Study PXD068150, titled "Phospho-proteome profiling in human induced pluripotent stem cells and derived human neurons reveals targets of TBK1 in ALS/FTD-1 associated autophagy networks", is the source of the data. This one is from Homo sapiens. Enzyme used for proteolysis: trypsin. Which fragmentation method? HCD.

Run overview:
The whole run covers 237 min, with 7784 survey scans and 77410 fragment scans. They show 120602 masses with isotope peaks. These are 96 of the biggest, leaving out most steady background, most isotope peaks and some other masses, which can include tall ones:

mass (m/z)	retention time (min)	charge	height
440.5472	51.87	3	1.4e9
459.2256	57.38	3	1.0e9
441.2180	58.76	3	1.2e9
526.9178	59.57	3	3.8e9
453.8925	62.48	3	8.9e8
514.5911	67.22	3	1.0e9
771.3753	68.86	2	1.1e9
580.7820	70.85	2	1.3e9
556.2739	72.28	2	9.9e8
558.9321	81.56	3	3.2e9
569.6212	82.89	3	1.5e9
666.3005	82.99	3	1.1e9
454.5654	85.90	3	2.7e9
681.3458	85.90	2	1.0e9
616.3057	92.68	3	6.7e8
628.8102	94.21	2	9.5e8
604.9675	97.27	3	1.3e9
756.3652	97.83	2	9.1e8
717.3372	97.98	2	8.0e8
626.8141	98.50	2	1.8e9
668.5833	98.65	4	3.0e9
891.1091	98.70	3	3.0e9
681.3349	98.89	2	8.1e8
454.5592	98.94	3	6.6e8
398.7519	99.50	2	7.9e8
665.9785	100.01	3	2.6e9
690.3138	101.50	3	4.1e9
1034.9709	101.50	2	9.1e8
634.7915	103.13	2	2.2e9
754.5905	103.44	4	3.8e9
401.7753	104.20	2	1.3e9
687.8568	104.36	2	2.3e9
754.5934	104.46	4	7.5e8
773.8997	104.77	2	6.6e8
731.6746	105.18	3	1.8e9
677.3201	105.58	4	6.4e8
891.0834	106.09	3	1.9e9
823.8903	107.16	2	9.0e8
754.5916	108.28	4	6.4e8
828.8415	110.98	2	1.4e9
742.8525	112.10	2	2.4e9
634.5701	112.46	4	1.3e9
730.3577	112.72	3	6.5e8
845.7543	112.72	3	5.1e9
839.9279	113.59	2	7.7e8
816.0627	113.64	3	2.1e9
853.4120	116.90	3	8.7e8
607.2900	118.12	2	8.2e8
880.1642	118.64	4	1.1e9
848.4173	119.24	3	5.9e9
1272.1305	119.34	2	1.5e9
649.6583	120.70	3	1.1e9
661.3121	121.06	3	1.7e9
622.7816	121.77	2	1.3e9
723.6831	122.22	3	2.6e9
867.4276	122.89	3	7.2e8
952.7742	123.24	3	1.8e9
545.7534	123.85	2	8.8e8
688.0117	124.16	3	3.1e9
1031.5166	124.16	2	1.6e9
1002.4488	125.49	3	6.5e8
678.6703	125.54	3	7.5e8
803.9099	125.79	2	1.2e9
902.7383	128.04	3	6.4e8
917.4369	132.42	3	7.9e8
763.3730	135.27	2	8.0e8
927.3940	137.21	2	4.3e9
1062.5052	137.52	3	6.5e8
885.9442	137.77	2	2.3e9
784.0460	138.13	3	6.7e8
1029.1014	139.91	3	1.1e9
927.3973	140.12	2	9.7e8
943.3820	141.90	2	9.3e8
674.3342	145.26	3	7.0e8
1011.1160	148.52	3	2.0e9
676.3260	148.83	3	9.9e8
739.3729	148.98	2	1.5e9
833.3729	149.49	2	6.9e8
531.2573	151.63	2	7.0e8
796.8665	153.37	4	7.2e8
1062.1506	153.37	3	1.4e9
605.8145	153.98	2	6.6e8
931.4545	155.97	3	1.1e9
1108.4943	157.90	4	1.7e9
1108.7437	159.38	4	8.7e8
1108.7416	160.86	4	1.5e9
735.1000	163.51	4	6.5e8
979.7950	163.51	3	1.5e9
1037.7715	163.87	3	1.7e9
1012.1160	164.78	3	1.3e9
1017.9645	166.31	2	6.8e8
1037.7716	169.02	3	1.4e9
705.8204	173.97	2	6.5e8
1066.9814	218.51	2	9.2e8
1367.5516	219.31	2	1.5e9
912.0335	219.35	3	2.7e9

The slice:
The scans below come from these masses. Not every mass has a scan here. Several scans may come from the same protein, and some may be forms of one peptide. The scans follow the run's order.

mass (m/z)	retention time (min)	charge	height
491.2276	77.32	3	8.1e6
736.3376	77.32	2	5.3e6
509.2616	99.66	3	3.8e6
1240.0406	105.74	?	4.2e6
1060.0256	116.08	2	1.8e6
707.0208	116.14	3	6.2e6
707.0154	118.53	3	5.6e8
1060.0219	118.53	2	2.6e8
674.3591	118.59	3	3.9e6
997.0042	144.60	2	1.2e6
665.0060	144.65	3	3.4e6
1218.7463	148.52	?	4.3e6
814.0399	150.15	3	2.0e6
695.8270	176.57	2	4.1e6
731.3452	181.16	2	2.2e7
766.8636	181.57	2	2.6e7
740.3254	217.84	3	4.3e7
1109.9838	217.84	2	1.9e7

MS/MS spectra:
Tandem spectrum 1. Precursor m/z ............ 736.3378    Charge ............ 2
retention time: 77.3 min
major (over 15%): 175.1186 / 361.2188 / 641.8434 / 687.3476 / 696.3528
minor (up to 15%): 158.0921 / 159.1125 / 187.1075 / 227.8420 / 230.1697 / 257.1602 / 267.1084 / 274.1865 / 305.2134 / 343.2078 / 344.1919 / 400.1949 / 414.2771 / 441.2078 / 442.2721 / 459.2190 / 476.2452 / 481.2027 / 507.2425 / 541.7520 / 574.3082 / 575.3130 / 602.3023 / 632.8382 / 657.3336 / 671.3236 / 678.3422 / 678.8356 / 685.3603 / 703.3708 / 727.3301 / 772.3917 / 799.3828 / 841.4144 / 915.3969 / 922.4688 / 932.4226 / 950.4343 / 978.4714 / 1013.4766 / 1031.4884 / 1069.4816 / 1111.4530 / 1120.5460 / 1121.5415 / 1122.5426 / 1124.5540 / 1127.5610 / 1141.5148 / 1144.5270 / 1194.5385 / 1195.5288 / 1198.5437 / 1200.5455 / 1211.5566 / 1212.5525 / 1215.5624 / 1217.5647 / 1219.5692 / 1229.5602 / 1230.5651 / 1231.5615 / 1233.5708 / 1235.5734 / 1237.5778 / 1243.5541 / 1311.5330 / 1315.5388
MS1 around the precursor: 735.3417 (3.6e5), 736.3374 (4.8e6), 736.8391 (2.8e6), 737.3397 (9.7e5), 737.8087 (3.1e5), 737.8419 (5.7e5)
Best match: [TMTpro]-HC[Carbamidomethyl]S[Phospho]QVDSVR
Confidence: 99%
Source protein: Src substrate cortactin (CTTN, Q14247)
Assignments:
175.1186,y1
274.1865,y2
361.2188,y3
476.2452,y4
575.3130,y5
703.3708,y6
442.2721,b1
602.3023,b2
1111.4530,b6
158.0921,y1-NH3
257.1602,y2-NH3
343.2078,y3-H2O
344.1919,y3-NH3
459.2190,y4-NH3
685.3603,y6-H2O
772.3917,y7-H3PO4
932.4226,y8-H3PO4
671.3236,b3-H3PO4
799.3828,b4-H3PO4
400.1949,b4-H3PO4²⁺
1013.4766,b6-H3PO4
507.2425,b6-H3PO4²⁺
414.2771,a1
574.3082,a2
687.3476,prec-H3PO4²⁺
727.3301,prec-H2O²⁺
159.1125,internal-SV-CO
187.1075,internal-SV
305.2134,intact tag

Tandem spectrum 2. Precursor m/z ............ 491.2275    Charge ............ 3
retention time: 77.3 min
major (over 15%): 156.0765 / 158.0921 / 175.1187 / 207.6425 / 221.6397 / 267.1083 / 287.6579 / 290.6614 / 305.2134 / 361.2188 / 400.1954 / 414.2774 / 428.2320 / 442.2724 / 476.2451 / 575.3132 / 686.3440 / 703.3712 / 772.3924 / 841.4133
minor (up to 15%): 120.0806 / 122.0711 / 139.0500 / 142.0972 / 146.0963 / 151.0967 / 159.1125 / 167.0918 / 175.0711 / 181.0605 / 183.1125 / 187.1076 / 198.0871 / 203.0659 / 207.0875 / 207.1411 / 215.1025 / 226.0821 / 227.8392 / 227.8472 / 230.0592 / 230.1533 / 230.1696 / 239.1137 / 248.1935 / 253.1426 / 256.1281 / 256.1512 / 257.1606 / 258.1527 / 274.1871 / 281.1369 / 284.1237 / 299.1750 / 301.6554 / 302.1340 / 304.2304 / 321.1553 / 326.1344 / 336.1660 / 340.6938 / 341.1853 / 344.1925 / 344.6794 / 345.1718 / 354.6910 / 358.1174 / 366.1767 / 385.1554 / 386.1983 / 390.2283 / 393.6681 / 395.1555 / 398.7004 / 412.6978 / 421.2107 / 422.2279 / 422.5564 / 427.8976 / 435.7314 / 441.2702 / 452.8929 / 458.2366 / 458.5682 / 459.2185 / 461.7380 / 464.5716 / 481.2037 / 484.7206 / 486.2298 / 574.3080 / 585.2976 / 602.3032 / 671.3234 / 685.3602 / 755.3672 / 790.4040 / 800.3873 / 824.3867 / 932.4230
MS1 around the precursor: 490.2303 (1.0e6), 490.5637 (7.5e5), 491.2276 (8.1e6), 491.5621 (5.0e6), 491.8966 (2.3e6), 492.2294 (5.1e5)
The same neutral mass as scan 1, in a different charge state and at about the same time. Shared peaks include that scan's b1, b2, y1, y2, y3, y4, y5 and y6.
Best match: [TMTpro]-HC[Carbamidomethyl]S[Phospho]QVDSVR
Confidence: 99%
Source protein: Src substrate cortactin (CTTN, Q14247)
Assignments:
175.1187,y1
274.1871,y2
361.2188,y3
476.2451,y4
575.3132,y5
703.3712,y6
442.2724,b1
221.6397,b1²⁺
602.3032,b2
301.6554,b2²⁺
385.1554,b3²⁺
158.0921,y1-NH3
257.1606,y2-NH3
344.1925,y3-NH3
458.2366,y4-H2O
459.2185,y4-NH3
685.3602,y6-H2O
686.3440,y6-NH3
772.3924,y7-H3PO4
932.4230,y8-H3PO4
671.3234,b3-H3PO4
336.1660,b3-H3PO4²⁺
400.1954,b4-H3PO4²⁺
414.2774,a1
574.3080,a2
458.5682,prec-H3PO4³⁺
159.1125,internal-SV-CO
175.0711,internal-DS-CO
187.1076,internal-SV
203.0659,internal-DS
215.1025,internal-VD
284.1237,internal-VDS-H2O
302.1340,internal-VDS
305.2134,intact tag

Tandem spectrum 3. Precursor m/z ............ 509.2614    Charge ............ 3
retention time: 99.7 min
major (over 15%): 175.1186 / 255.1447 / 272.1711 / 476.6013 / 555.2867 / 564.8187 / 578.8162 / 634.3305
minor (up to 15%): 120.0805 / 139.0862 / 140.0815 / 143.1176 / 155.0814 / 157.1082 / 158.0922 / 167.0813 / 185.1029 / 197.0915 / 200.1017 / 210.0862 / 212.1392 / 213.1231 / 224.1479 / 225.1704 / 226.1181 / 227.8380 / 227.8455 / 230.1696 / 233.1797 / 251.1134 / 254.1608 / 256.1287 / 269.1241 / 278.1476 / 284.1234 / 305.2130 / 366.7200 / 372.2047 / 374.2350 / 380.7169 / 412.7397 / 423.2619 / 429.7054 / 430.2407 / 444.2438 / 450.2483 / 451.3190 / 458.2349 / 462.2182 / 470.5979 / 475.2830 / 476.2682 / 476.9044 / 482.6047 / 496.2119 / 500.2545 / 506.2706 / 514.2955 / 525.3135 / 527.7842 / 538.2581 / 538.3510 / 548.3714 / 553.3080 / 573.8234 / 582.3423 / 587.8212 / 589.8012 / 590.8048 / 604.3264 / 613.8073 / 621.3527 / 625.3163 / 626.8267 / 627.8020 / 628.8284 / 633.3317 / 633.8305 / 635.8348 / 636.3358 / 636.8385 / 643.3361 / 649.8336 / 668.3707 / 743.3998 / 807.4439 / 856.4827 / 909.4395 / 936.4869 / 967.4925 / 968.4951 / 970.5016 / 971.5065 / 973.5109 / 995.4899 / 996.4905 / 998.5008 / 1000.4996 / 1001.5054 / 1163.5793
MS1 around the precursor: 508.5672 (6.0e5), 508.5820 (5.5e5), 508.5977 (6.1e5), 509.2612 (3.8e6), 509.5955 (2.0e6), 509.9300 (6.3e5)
Best match: [TMTpro]-S[Phospho]TERLPGEPR
Confidence: 95%
Source protein: Microtubule organization protein AKNA (AKNA, Q7Z591)
Assignments:
175.1186,y1
272.1711,y2
458.2349,y4
555.2867,y5
278.1476,y5²⁺
668.3707,y6
412.7397,y7²⁺
527.7842,y9²⁺
429.7054,b4²⁺
627.8020,b8²⁺
157.1082,y1-H2O
158.0922,y1-NH3
254.1608,y2-H2O
255.1447,y2-NH3
538.2581,y5-NH3
807.4439,y7-NH3
936.4869,y8-NH3
475.2830,b2-H3PO4
604.3264,b3-H3PO4
380.7169,b4-H3PO4²⁺
514.2955,b7-H3PO4²⁺
578.8162,b8-H3PO4²⁺
476.6013,prec-H3PO4³⁺
155.0814,internal-PG
284.1234,internal-PGE
305.2130,intact tag

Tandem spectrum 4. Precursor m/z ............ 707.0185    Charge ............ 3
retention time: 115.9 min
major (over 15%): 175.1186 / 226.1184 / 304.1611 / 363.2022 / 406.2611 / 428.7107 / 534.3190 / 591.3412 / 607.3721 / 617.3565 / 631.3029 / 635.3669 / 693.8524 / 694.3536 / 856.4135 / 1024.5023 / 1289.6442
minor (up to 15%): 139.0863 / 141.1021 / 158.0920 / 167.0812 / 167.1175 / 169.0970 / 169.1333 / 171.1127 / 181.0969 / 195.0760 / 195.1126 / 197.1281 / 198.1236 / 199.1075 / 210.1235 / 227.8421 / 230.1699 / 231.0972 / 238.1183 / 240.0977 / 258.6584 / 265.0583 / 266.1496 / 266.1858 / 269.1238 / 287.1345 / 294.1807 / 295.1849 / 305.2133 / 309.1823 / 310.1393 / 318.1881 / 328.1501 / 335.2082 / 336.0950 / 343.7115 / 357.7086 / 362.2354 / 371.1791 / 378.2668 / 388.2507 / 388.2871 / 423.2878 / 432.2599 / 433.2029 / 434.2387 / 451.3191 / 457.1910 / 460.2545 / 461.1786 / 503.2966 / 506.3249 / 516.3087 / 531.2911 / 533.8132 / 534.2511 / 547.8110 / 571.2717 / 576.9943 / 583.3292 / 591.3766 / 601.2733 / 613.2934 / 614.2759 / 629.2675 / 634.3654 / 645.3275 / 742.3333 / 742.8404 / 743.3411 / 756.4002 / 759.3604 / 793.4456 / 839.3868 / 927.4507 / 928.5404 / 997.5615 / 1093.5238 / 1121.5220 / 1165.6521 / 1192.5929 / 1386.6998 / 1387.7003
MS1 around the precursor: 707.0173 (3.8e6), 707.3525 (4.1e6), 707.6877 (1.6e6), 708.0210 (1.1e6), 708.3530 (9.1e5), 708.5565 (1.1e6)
Best match: [TMTpro]-TQTPPVS[Phospho]PAPQPTEER
Confidence: 99%
Source protein: Src substrate cortactin (CTTN, Q14247)
Assignments:
175.1186,y1
304.1611,y2
433.2029,y3
534.2511,y4
631.3029,y5
759.3604,y6
856.4135,y7
428.7107,y7²⁺
927.4507,y8
1024.5023,y9
742.8404,y13²⁺
406.2611,b1
534.3190,b2
635.3669,b3
928.5404,b6
1192.5929,b8
158.0920,y1-NH3
287.1345,y2-NH3
613.2934,y5-H2O
614.2759,y5-NH3
742.3333,y6-NH3
371.1791,y6-H2O²⁺
839.3868,y7-NH3
1093.5238,y10-H3PO4
1289.6442,y12-H3PO4
645.3275,y12-H3PO4²⁺
1386.6998,y13-H3PO4
693.8524,y13-H3PO4²⁺
516.3087,b2-H2O
617.3565,b3-H2O
997.5615,b7-H3PO4
1165.6521,b9-H3PO4
378.2668,a1
506.3249,a2
607.3721,a3
141.1021,internal-PA-CO
167.1175,internal-PP-CO
169.0970,internal-PA
169.1333,internal-PV-CO
171.1127,internal-TP-CO
181.0969,internal-TP-H2O
195.1126,internal-PP
197.1281,internal-PV
198.1236,internal-PQ-CO
199.1075,internal-TP
226.1184,internal-PQ
231.0972,internal-TE
265.0583,internal-S[Phospho]P
266.1496,internal-PAP
294.1807,internal-PPV
310.1393,internal-PTE-H2O
328.1501,internal-PTE
336.0950,internal-S[Phospho]PA
457.1910,internal-PTEE
461.1786,internal-PPVS[Phospho]
629.2675,internal-PPVS[Phospho]PA
305.2133,intact tag
694.3536,y13-H3PO4²⁺+i
743.3411,y13²⁺+i
1387.7003,y13-H3PO4+i

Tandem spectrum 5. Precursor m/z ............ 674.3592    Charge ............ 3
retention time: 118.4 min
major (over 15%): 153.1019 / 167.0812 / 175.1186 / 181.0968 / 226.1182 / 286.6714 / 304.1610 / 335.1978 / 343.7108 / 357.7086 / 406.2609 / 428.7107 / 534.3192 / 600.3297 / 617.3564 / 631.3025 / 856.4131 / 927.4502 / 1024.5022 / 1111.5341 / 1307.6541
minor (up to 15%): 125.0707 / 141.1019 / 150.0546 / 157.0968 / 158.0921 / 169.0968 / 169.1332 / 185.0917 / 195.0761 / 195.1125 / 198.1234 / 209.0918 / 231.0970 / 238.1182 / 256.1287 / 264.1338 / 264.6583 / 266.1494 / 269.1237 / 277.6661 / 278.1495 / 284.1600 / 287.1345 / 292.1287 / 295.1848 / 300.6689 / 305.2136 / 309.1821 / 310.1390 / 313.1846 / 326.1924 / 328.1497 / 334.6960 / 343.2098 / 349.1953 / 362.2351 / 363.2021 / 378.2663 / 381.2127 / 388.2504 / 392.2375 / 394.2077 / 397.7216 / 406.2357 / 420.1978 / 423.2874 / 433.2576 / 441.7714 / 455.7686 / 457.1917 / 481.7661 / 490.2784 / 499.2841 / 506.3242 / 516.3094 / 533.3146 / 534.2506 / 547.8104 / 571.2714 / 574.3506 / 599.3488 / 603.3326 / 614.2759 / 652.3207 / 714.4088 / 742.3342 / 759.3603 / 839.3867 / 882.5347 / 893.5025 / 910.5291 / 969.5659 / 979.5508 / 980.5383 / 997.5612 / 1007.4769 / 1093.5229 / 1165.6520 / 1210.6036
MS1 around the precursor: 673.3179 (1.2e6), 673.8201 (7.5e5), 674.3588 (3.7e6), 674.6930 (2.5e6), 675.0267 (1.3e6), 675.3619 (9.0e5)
Compared with scan 4, this peptide measures about 97.98 Da lighter. Recurring here: that scan's y2, y4, y5, y6, y7, y7²⁺, y8 and y9.
Best match: [TMTpro]-TQT[Dehydrated]PPVSPAPQPTEER
Confidence: 90%
Source protein: Src substrate cortactin (CTTN, Q14247)
Assignments:
175.1186,y1
304.1610,y2
534.2506,y4
631.3025,y5
759.3603,y6
856.4131,y7
428.7107,y7²⁺
927.4502,y8
1024.5022,y9
1111.5341,y10
1210.6036,y11
1307.6541,y12
406.2609,b1
534.3192,b2
617.3564,b3
714.4088,b4
910.5291,b6
997.5612,b7
1165.6520,b9
158.0921,y1-NH3
287.1345,y2-NH3
614.2759,y5-NH3
742.3342,y6-NH3
839.3867,y7-NH3
420.1978,y7-NH3²⁺
1007.4769,y9-NH3
1093.5229,y10-H2O
516.3094,b2-H2O
599.3488,b3-H2O
600.3297,b3-NH3
893.5025,b6-NH3
979.5508,b7-H2O
980.5383,b7-NH3
378.2663,a1
506.3242,a2
882.5347,a6
969.5659,a7
141.1019,internal-PA-CO
153.1019,internal-T[Dehydrated]P-CO
157.0968,internal-SP-CO
167.0812,internal-SP-H2O
169.0968,internal-PA
181.0968,internal-T[Dehydrated]P
185.0917,internal-SP
195.1125,internal-PP
198.1234,internal-PQ-CO
226.1182,internal-PQ
231.0970,internal-TE
238.1182,internal-SPA-H2O
256.1287,internal-SPA
266.1494,internal-PAP
278.1495,internal-T[Dehydrated]PP
284.1600,internal-PVS
310.1390,internal-PTE-H2O
328.1497,internal-PTE
381.2127,internal-PPVS
394.2077,internal-PAPQ
457.1917,internal-PTEE
305.2136,intact tag

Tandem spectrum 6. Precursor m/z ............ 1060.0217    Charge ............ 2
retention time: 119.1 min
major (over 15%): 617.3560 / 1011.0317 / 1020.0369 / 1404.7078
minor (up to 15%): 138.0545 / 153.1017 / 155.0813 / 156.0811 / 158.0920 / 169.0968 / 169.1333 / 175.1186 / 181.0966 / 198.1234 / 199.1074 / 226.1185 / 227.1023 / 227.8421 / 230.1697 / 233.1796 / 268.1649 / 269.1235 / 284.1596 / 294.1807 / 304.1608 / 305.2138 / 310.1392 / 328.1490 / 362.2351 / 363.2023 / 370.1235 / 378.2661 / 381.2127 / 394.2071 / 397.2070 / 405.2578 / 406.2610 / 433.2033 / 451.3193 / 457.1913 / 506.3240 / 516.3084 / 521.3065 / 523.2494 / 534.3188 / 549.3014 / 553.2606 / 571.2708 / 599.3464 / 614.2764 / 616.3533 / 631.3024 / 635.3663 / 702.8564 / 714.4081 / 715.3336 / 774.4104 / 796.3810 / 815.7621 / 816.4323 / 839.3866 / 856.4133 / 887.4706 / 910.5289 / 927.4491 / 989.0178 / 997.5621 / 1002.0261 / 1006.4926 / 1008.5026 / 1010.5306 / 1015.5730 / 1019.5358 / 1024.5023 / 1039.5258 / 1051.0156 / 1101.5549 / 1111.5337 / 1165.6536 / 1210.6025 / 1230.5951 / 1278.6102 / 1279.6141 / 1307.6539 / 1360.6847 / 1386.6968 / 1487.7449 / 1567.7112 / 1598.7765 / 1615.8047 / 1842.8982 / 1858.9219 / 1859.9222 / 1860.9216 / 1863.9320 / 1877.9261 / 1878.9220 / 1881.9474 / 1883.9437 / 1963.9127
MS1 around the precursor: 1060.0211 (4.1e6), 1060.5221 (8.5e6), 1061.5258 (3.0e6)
Same neutral mass as scan 4, at another charge, but 3 min later. A modification may sit on another residue here, which would move the fragments between the two sites. Shared peaks include scan 4's b2, y1, y2, y3, y5, y7, y8 and y9.
Best match: [TMTpro]-TQT[Phospho]PPVSPAPQPTEER
Confidence: 99%
Source protein: Src substrate cortactin (CTTN, Q14247)
Assignments:
175.1186,y1
304.1608,y2
433.2033,y3
631.3024,y5
856.4133,y7
927.4491,y8
1024.5023,y9
1111.5337,y10
1210.6025,y11
1307.6539,y12
1404.7078,y13
702.8564,y13²⁺
406.2610,b1
534.3188,b2
715.3336,b3
1008.5026,b6
1360.6847,b10
158.0920,y1-NH3
614.2764,y5-NH3
839.3866,y7-NH3
1006.4926,y9-H2O
1386.6968,y13-H2O
1487.7449,y14-H3PO4
1567.7112,y14-H2O
1615.8047,y15-H3PO4
516.3084,b2-H2O
617.3560,b3-H3PO4
714.4081,b4-H3PO4
910.5289,b6-H3PO4
997.5621,b7-H3PO4
1165.6536,b9-H3PO4
378.2661,a1
506.3240,a2
1011.0317,prec-H3PO4²⁺
1051.0156,prec-H2O²⁺
169.0968,internal-PA
181.0966,internal-PT-H2O
198.1234,internal-PQ-CO
199.1074,internal-PT
226.1185,internal-PQ
284.1596,internal-PVS
294.1807,internal-PPV
310.1392,internal-PTE-H2O
328.1490,internal-PTE
381.2127,internal-PPVS
394.2071,internal-PAPQ
457.1913,internal-PTEE
549.3014,internal-PPVSPA
553.2606,internal-PQPTE
305.2138,intact tag

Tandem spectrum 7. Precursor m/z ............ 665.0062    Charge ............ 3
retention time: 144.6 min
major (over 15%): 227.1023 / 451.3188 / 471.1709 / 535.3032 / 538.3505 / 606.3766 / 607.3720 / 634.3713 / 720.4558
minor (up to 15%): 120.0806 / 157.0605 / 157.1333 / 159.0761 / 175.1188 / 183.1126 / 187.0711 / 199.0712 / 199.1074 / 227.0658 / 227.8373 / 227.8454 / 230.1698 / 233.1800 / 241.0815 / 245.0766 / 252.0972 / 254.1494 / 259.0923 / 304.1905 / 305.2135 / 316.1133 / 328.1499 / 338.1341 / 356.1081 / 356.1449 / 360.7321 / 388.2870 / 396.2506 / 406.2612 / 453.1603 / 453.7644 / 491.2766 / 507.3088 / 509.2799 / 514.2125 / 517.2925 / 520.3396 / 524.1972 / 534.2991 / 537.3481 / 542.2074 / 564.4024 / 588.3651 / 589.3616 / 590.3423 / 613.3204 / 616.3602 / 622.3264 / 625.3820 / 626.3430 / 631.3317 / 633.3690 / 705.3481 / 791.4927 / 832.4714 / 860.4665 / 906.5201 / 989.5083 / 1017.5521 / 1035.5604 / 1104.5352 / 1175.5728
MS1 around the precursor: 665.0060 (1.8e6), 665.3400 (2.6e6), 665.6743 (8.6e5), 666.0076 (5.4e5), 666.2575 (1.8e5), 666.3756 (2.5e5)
Best match: [TMTpro]-TEVPEEDALS[Phospho]SK[TMTpro]
Confidence: 98%
Source protein: Tetratricopeptide repeat protein 14 (TTC14, Q96N46)
Assignments:
451.3188,y1
538.3505,y2
705.3481,y3
406.2612,b1
535.3032,b2
634.3713,b3
860.4665,b5
989.5083,b6
1104.5352,b7
1175.5728,b8
520.3396,y2-H2O
607.3720,y3-H3PO4
304.1905,y3-H3PO4²⁺
720.4558,y4-H3PO4
360.7321,y4-H3PO4²⁺
791.4927,y5-H3PO4
396.2506,y5-H3PO4²⁺
906.5201,y6-H3PO4
453.7644,y6-H3PO4²⁺
1035.5604,y7-H3PO4
631.3317,y9-H3PO4²⁺
517.2925,b2-H2O
616.3602,b3-H2O
507.3088,a2
606.3766,a3
832.4714,a5
159.0761,internal-DA-CO
187.0711,internal-DA
199.1074,internal-PE-CO
227.0658,internal-ED-H2O
227.1023,internal-PE
241.0815,internal-EE-H2O
245.0766,internal-ED
259.0923,internal-EE
316.1133,internal-EDA
338.1341,internal-PEE-H2O
356.1449,internal-PEE
471.1709,internal-PEED
542.2074,internal-PEEDA
305.2135,intact tag

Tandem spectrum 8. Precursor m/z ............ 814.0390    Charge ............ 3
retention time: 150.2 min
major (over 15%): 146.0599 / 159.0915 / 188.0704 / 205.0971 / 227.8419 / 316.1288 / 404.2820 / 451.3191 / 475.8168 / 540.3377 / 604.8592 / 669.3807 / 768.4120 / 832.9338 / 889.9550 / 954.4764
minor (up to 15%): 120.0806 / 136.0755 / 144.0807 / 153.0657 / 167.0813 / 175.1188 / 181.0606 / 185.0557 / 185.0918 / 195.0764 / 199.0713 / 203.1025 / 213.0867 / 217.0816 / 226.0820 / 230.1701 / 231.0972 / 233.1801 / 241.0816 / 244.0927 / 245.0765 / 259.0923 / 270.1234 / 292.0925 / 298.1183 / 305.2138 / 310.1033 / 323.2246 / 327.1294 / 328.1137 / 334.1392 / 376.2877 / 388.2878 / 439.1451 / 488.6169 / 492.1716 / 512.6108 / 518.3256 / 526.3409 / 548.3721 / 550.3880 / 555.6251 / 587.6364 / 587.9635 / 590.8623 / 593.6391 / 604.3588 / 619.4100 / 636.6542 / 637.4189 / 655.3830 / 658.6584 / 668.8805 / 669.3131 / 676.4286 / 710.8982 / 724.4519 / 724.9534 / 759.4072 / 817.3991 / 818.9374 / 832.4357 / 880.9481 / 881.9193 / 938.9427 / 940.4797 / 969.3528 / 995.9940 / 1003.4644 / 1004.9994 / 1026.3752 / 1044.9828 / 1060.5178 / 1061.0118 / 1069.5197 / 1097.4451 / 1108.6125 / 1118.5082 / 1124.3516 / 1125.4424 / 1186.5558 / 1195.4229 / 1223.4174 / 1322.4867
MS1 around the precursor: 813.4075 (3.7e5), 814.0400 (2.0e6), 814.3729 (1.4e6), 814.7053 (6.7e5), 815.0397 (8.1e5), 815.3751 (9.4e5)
Best match: [TMTpro]-VNK[TMTpro]EEET[Phospho]DENETEW
Confidence: 99%
Source protein: Cation-independent mannose-6-phosphate receptor (IGF2R, P11717)
Assignments:
205.0971,y1
334.1392,y2
404.2820,b1
518.3256,b2
475.8168,b3²⁺
540.3377,b4²⁺
604.8592,b5²⁺
669.3807,b6²⁺
817.3991,b8²⁺
881.9193,b9²⁺
938.9427,b10²⁺
1003.4644,b11²⁺
1118.5082,b13²⁺
316.1288,y2-H2O
710.8982,b7-H3PO4²⁺
768.4120,b8-H3PO4²⁺
832.9338,b9-H3PO4²⁺
889.9550,b10-H3PO4²⁺
954.4764,b11-H3PO4²⁺
1004.9994,b12-H3PO4²⁺
1044.9828,b12-H2O²⁺
1069.5197,b13-H3PO4²⁺
376.2877,a1
159.0915,imm(W)
305.2138,intact tag

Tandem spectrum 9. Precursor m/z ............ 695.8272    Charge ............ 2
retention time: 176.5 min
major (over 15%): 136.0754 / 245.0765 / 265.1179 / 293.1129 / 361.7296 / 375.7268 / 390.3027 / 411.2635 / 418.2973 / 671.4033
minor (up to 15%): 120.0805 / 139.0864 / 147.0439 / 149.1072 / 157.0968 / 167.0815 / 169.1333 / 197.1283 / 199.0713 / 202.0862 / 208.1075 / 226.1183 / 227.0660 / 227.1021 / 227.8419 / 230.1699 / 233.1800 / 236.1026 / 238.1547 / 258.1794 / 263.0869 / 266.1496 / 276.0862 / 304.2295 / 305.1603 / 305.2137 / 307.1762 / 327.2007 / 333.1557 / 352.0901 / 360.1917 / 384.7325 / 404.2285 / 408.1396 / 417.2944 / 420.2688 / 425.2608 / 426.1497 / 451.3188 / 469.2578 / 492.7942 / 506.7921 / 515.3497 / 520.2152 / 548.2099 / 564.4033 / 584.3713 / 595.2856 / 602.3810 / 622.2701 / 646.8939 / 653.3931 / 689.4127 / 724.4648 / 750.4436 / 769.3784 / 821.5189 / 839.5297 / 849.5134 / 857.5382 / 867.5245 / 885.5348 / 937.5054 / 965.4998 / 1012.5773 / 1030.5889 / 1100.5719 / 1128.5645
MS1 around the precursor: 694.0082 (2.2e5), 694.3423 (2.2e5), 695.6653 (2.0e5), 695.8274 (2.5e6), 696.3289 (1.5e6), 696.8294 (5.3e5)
Best match: [TMTpro]-LPSS[Phospho]PVYED
Confidence: 99%
Source protein: Src substrate cortactin (CTTN, Q14247)
Assignments:
263.0869,y2
426.1497,y3
622.2701,y5
418.2973,b1
515.3497,b2
602.3810,b3
769.3784,b4
965.4998,b6
1128.5645,b7
245.0765,y2-H2O
408.1396,y3-H2O
584.3713,b3-H2O
671.4033,b4-H3PO4
867.5245,b6-H3PO4
1030.5889,b7-H3PO4
390.3027,a1
937.5054,a6
1100.5719,a7
169.1333,internal-PV-CO
197.1283,internal-PV
265.1179,internal-YE-CO
293.1129,internal-YE
352.0901,internal-PSS[Phospho]
360.1917,internal-PVY
548.2099,internal-PSS[Phospho]PV
136.0754,imm(Y)
305.2137,intact tag

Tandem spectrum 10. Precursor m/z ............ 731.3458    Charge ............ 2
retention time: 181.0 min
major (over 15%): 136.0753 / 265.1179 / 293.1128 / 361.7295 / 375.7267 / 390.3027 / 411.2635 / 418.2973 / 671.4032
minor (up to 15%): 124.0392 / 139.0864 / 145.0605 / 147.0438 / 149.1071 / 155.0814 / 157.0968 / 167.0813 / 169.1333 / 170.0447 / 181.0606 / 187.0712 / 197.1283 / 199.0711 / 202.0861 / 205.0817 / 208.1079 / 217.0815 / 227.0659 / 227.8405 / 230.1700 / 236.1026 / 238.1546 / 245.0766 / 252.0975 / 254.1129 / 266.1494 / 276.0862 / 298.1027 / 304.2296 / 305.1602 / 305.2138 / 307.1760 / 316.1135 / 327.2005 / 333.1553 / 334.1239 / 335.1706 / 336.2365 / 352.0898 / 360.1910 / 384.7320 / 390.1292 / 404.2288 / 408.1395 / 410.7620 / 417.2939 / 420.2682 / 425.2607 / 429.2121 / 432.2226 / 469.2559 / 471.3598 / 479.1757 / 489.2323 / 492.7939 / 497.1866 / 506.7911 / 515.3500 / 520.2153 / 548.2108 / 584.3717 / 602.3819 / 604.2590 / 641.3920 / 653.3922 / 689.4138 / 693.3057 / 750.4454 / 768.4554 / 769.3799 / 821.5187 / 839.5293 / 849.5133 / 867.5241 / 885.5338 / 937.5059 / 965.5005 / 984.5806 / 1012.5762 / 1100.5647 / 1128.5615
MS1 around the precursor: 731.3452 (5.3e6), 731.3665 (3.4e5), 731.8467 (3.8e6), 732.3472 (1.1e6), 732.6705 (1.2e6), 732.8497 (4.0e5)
Compared with scan 9, this peptide measures about 71.04 Da heavier. Shared peaks include scan 9's b1, b2, b3, b4, b6 and b7. Shifted by that mass: scan 9's y2 to 334.1239 (y3 here), y3 to 497.1866 (y4 here), y5 to 693.3057 (y6 here).
Best match: [TMTpro]-LPSS[Phospho]PVYEDA
Confidence: 98%
Source protein: Src substrate cortactin (CTTN, Q14247)
Assignments:
205.0817,y2
334.1239,y3
497.1866,y4
693.3057,y6
418.2973,b1
515.3500,b2
602.3819,b3
769.3799,b4
965.5005,b6
1128.5615,b7
187.0712,y2-H2O
316.1135,y3-H2O
479.1757,y4-H2O
584.3717,b3-H2O
671.4032,b4-H3PO4
768.4554,b5-H3PO4
867.5241,b6-H3PO4
390.3027,a1
937.5059,a6
1100.5647,a7
169.1333,internal-PV-CO
197.1283,internal-PV
217.0815,internal-ED-CO
227.0659,internal-ED-H2O
245.0766,internal-ED
265.1179,internal-YE-CO
293.1128,internal-YE
352.0898,internal-PSS[Phospho]
360.1910,internal-PVY
390.1292,internal-YED-H2O
408.1395,internal-YED
489.2323,internal-PVYE
548.2108,internal-PSS[Phospho]PV
604.2590,internal-PVYED
136.0753,imm(Y)
305.2138,intact tag

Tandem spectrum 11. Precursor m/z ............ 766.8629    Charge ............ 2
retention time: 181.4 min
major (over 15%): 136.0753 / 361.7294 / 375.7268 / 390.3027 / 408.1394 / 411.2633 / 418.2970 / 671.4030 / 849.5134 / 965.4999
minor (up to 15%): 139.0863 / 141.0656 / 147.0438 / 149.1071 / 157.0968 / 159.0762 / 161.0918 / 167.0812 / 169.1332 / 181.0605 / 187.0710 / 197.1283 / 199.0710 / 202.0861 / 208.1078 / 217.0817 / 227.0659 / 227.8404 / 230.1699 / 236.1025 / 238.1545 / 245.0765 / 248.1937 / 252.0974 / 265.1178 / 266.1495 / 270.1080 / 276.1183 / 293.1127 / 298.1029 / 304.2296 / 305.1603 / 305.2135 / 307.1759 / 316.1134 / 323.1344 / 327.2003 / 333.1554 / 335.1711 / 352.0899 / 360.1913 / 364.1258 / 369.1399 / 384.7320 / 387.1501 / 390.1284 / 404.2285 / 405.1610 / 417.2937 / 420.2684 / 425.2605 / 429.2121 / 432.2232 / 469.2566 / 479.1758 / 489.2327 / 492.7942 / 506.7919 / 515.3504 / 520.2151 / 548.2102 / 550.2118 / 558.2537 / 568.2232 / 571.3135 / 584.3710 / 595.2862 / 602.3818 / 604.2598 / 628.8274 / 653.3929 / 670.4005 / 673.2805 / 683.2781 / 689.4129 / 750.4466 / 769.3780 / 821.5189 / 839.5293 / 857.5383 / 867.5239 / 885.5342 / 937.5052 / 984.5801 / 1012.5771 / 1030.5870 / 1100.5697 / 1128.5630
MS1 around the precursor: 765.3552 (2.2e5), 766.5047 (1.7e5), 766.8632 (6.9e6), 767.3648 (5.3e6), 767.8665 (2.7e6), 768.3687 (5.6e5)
Against scan 10, the neutral mass is about 71.03 Da heavier. Shared peaks include scan 10's b1, b2, b3, b4, b6 and b7. Shifted by that mass: scan 10's y2 to 276.1183 (y3 here), y3 to 405.1610 (y4 here), y4 to 568.2232 (y5 here).
Best match: [TMTpro]-LPSS[Phospho]PVYEDAA
Confidence: 99%
Source protein: Src substrate cortactin (CTTN, Q14247)
Assignments:
161.0918,y2
276.1183,y3
405.1610,y4
568.2232,y5
418.2970,b1
515.3504,b2
602.3818,b3
769.3780,b4
965.4999,b6
1128.5630,b7
387.1501,y4-H2O
550.2118,y5-H2O
584.3710,b3-H2O
671.4030,b4-H3PO4
867.5239,b6-H3PO4
1030.5870,b7-H3PO4
390.3027,a1
937.5052,a6
1100.5697,a7
159.0762,internal-DA-CO
169.1332,internal-PV-CO
187.0710,internal-DA
197.1283,internal-PV
217.0817,internal-ED-CO
227.0659,internal-ED-H2O
245.0765,internal-ED
265.1178,internal-YE-CO
293.1127,internal-YE
298.1029,internal-EDA-H2O
316.1134,internal-EDA
352.0899,internal-PSS[Phospho]
360.1913,internal-PVY
364.1258,internal-S[Phospho]PV
390.1284,internal-YED-H2O
408.1394,internal-YED
479.1758,internal-YEDA
489.2327,internal-PVYE
548.2102,internal-PSS[Phospho]PV
604.2598,internal-PVYED
136.0753,imm(Y)
305.2135,intact tag

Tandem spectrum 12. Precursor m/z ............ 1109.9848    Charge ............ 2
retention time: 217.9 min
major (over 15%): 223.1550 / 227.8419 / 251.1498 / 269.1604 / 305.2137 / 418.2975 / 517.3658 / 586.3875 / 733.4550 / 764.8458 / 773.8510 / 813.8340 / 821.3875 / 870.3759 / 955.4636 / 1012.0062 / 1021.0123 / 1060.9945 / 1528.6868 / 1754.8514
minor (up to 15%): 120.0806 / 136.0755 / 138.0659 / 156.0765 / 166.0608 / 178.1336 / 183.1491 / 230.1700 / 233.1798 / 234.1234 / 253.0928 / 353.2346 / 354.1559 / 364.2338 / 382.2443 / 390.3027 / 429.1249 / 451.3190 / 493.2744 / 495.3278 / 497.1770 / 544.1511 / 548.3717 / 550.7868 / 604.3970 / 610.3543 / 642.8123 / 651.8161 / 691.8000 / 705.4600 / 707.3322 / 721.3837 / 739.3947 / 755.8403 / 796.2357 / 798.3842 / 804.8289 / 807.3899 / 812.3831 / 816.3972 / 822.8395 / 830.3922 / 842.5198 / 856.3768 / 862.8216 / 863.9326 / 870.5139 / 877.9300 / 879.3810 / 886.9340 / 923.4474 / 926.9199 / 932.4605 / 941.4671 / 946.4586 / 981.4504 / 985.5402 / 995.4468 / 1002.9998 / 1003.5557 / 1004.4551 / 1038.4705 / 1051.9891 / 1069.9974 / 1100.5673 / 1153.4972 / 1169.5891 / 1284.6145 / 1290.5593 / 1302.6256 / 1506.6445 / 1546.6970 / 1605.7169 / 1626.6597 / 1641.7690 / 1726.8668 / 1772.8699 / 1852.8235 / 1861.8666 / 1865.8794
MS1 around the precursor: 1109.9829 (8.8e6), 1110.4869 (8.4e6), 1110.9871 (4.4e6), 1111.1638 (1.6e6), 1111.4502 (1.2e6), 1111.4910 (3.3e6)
Best match: [TMTpro]-LVS[Phospho]FHDDS[Phospho]DEDLLHI
Confidence: 99%
Source protein: Cation-independent mannose-6-phosphate receptor (IGF2R, P11717)
Assignments:
269.1604,y2
382.2443,y3
495.3278,y4
610.3543,y5
739.3947,y6
418.2975,b1
517.3658,b2
862.8216,b11²⁺
251.1498,y2-H2O
364.2338,y3-H2O
721.3837,y6-H2O
923.4474,y8-H3PO4
1038.4705,y9-H3PO4
1153.4972,y10-H3PO4
1290.5593,y11-H3PO4
586.3875,b3-H3PO4
733.4550,b4-H3PO4
870.5139,b5-H3PO4
985.5402,b6-H3PO4
1100.5673,b7-H3PO4
550.7868,b7-H3PO4²⁺
691.8000,b9-H3PO4²⁺
1626.6597,b11-H3PO4
813.8340,b11-H3PO4²⁺
870.3759,b12-H3PO4²⁺
1852.8235,b13-H3PO4
926.9199,b13-H3PO4²⁺
995.4468,b14-H3PO4²⁺
390.3027,a1
1060.9945,prec-H3PO4²⁺
120.0806,imm(F)
305.2137,intact tag

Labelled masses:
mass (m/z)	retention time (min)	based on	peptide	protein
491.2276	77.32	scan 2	[TMTpro]-HC[Carbamidomethyl]S[Phospho]QVDSVR	CTTN
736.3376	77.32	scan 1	[TMTpro]-HC[Carbamidomethyl]S[Phospho]QVDSVR	CTTN
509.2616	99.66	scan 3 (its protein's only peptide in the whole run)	[TMTpro]-S[Phospho]TERLPGEPR	AKNA (rests on one peptide)
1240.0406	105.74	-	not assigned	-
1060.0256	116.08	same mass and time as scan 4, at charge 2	[TMTpro]-TQTPPVS[Phospho]PAPQPTEER	CTTN
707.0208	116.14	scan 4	[TMTpro]-TQTPPVS[Phospho]PAPQPTEER	CTTN
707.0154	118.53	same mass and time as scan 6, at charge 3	[TMTpro]-TQT[Phospho]PPVSPAPQPTEER	CTTN
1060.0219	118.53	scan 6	[TMTpro]-TQT[Phospho]PPVSPAPQPTEER	CTTN
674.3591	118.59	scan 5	[TMTpro]-TQT[Dehydrated]PPVSPAPQPTEER	CTTN
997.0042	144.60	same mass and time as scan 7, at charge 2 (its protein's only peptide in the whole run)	[TMTpro]-TEVPEEDALS[Phospho]SK[TMTpro]	TTC14 (rests on one peptide)
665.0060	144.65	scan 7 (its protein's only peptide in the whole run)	[TMTpro]-TEVPEEDALS[Phospho]SK[TMTpro]	TTC14 (rests on one peptide)
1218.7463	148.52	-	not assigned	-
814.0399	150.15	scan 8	[TMTpro]-VNK[TMTpro]EEET[Phospho]DENETEW	IGF2R
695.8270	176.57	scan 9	[TMTpro]-LPSS[Phospho]PVYED	CTTN
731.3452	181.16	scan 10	[TMTpro]-LPSS[Phospho]PVYEDA	CTTN
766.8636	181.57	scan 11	[TMTpro]-LPSS[Phospho]PVYEDAA	CTTN
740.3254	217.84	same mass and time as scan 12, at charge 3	[TMTpro]-LVS[Phospho]FHDDS[Phospho]DEDLLHI	IGF2R
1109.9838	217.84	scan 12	[TMTpro]-LVS[Phospho]FHDDS[Phospho]DEDLLHI	IGF2R

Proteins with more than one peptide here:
- Scans 1, 2, 4, 5, 6, 9, 10 and 11: 5 peptides of Src substrate cortactin (CTTN, Q14247). These scans cover residues 111-119 and 399-425 of its 550 residues.
- Scans 8 and 12: 2 peptides of Cation-independent mannose-6-phosphate receptor (IGF2R, P11717). These scans cover residues 2356-2369 and 2477-2491 of its 2491 residues.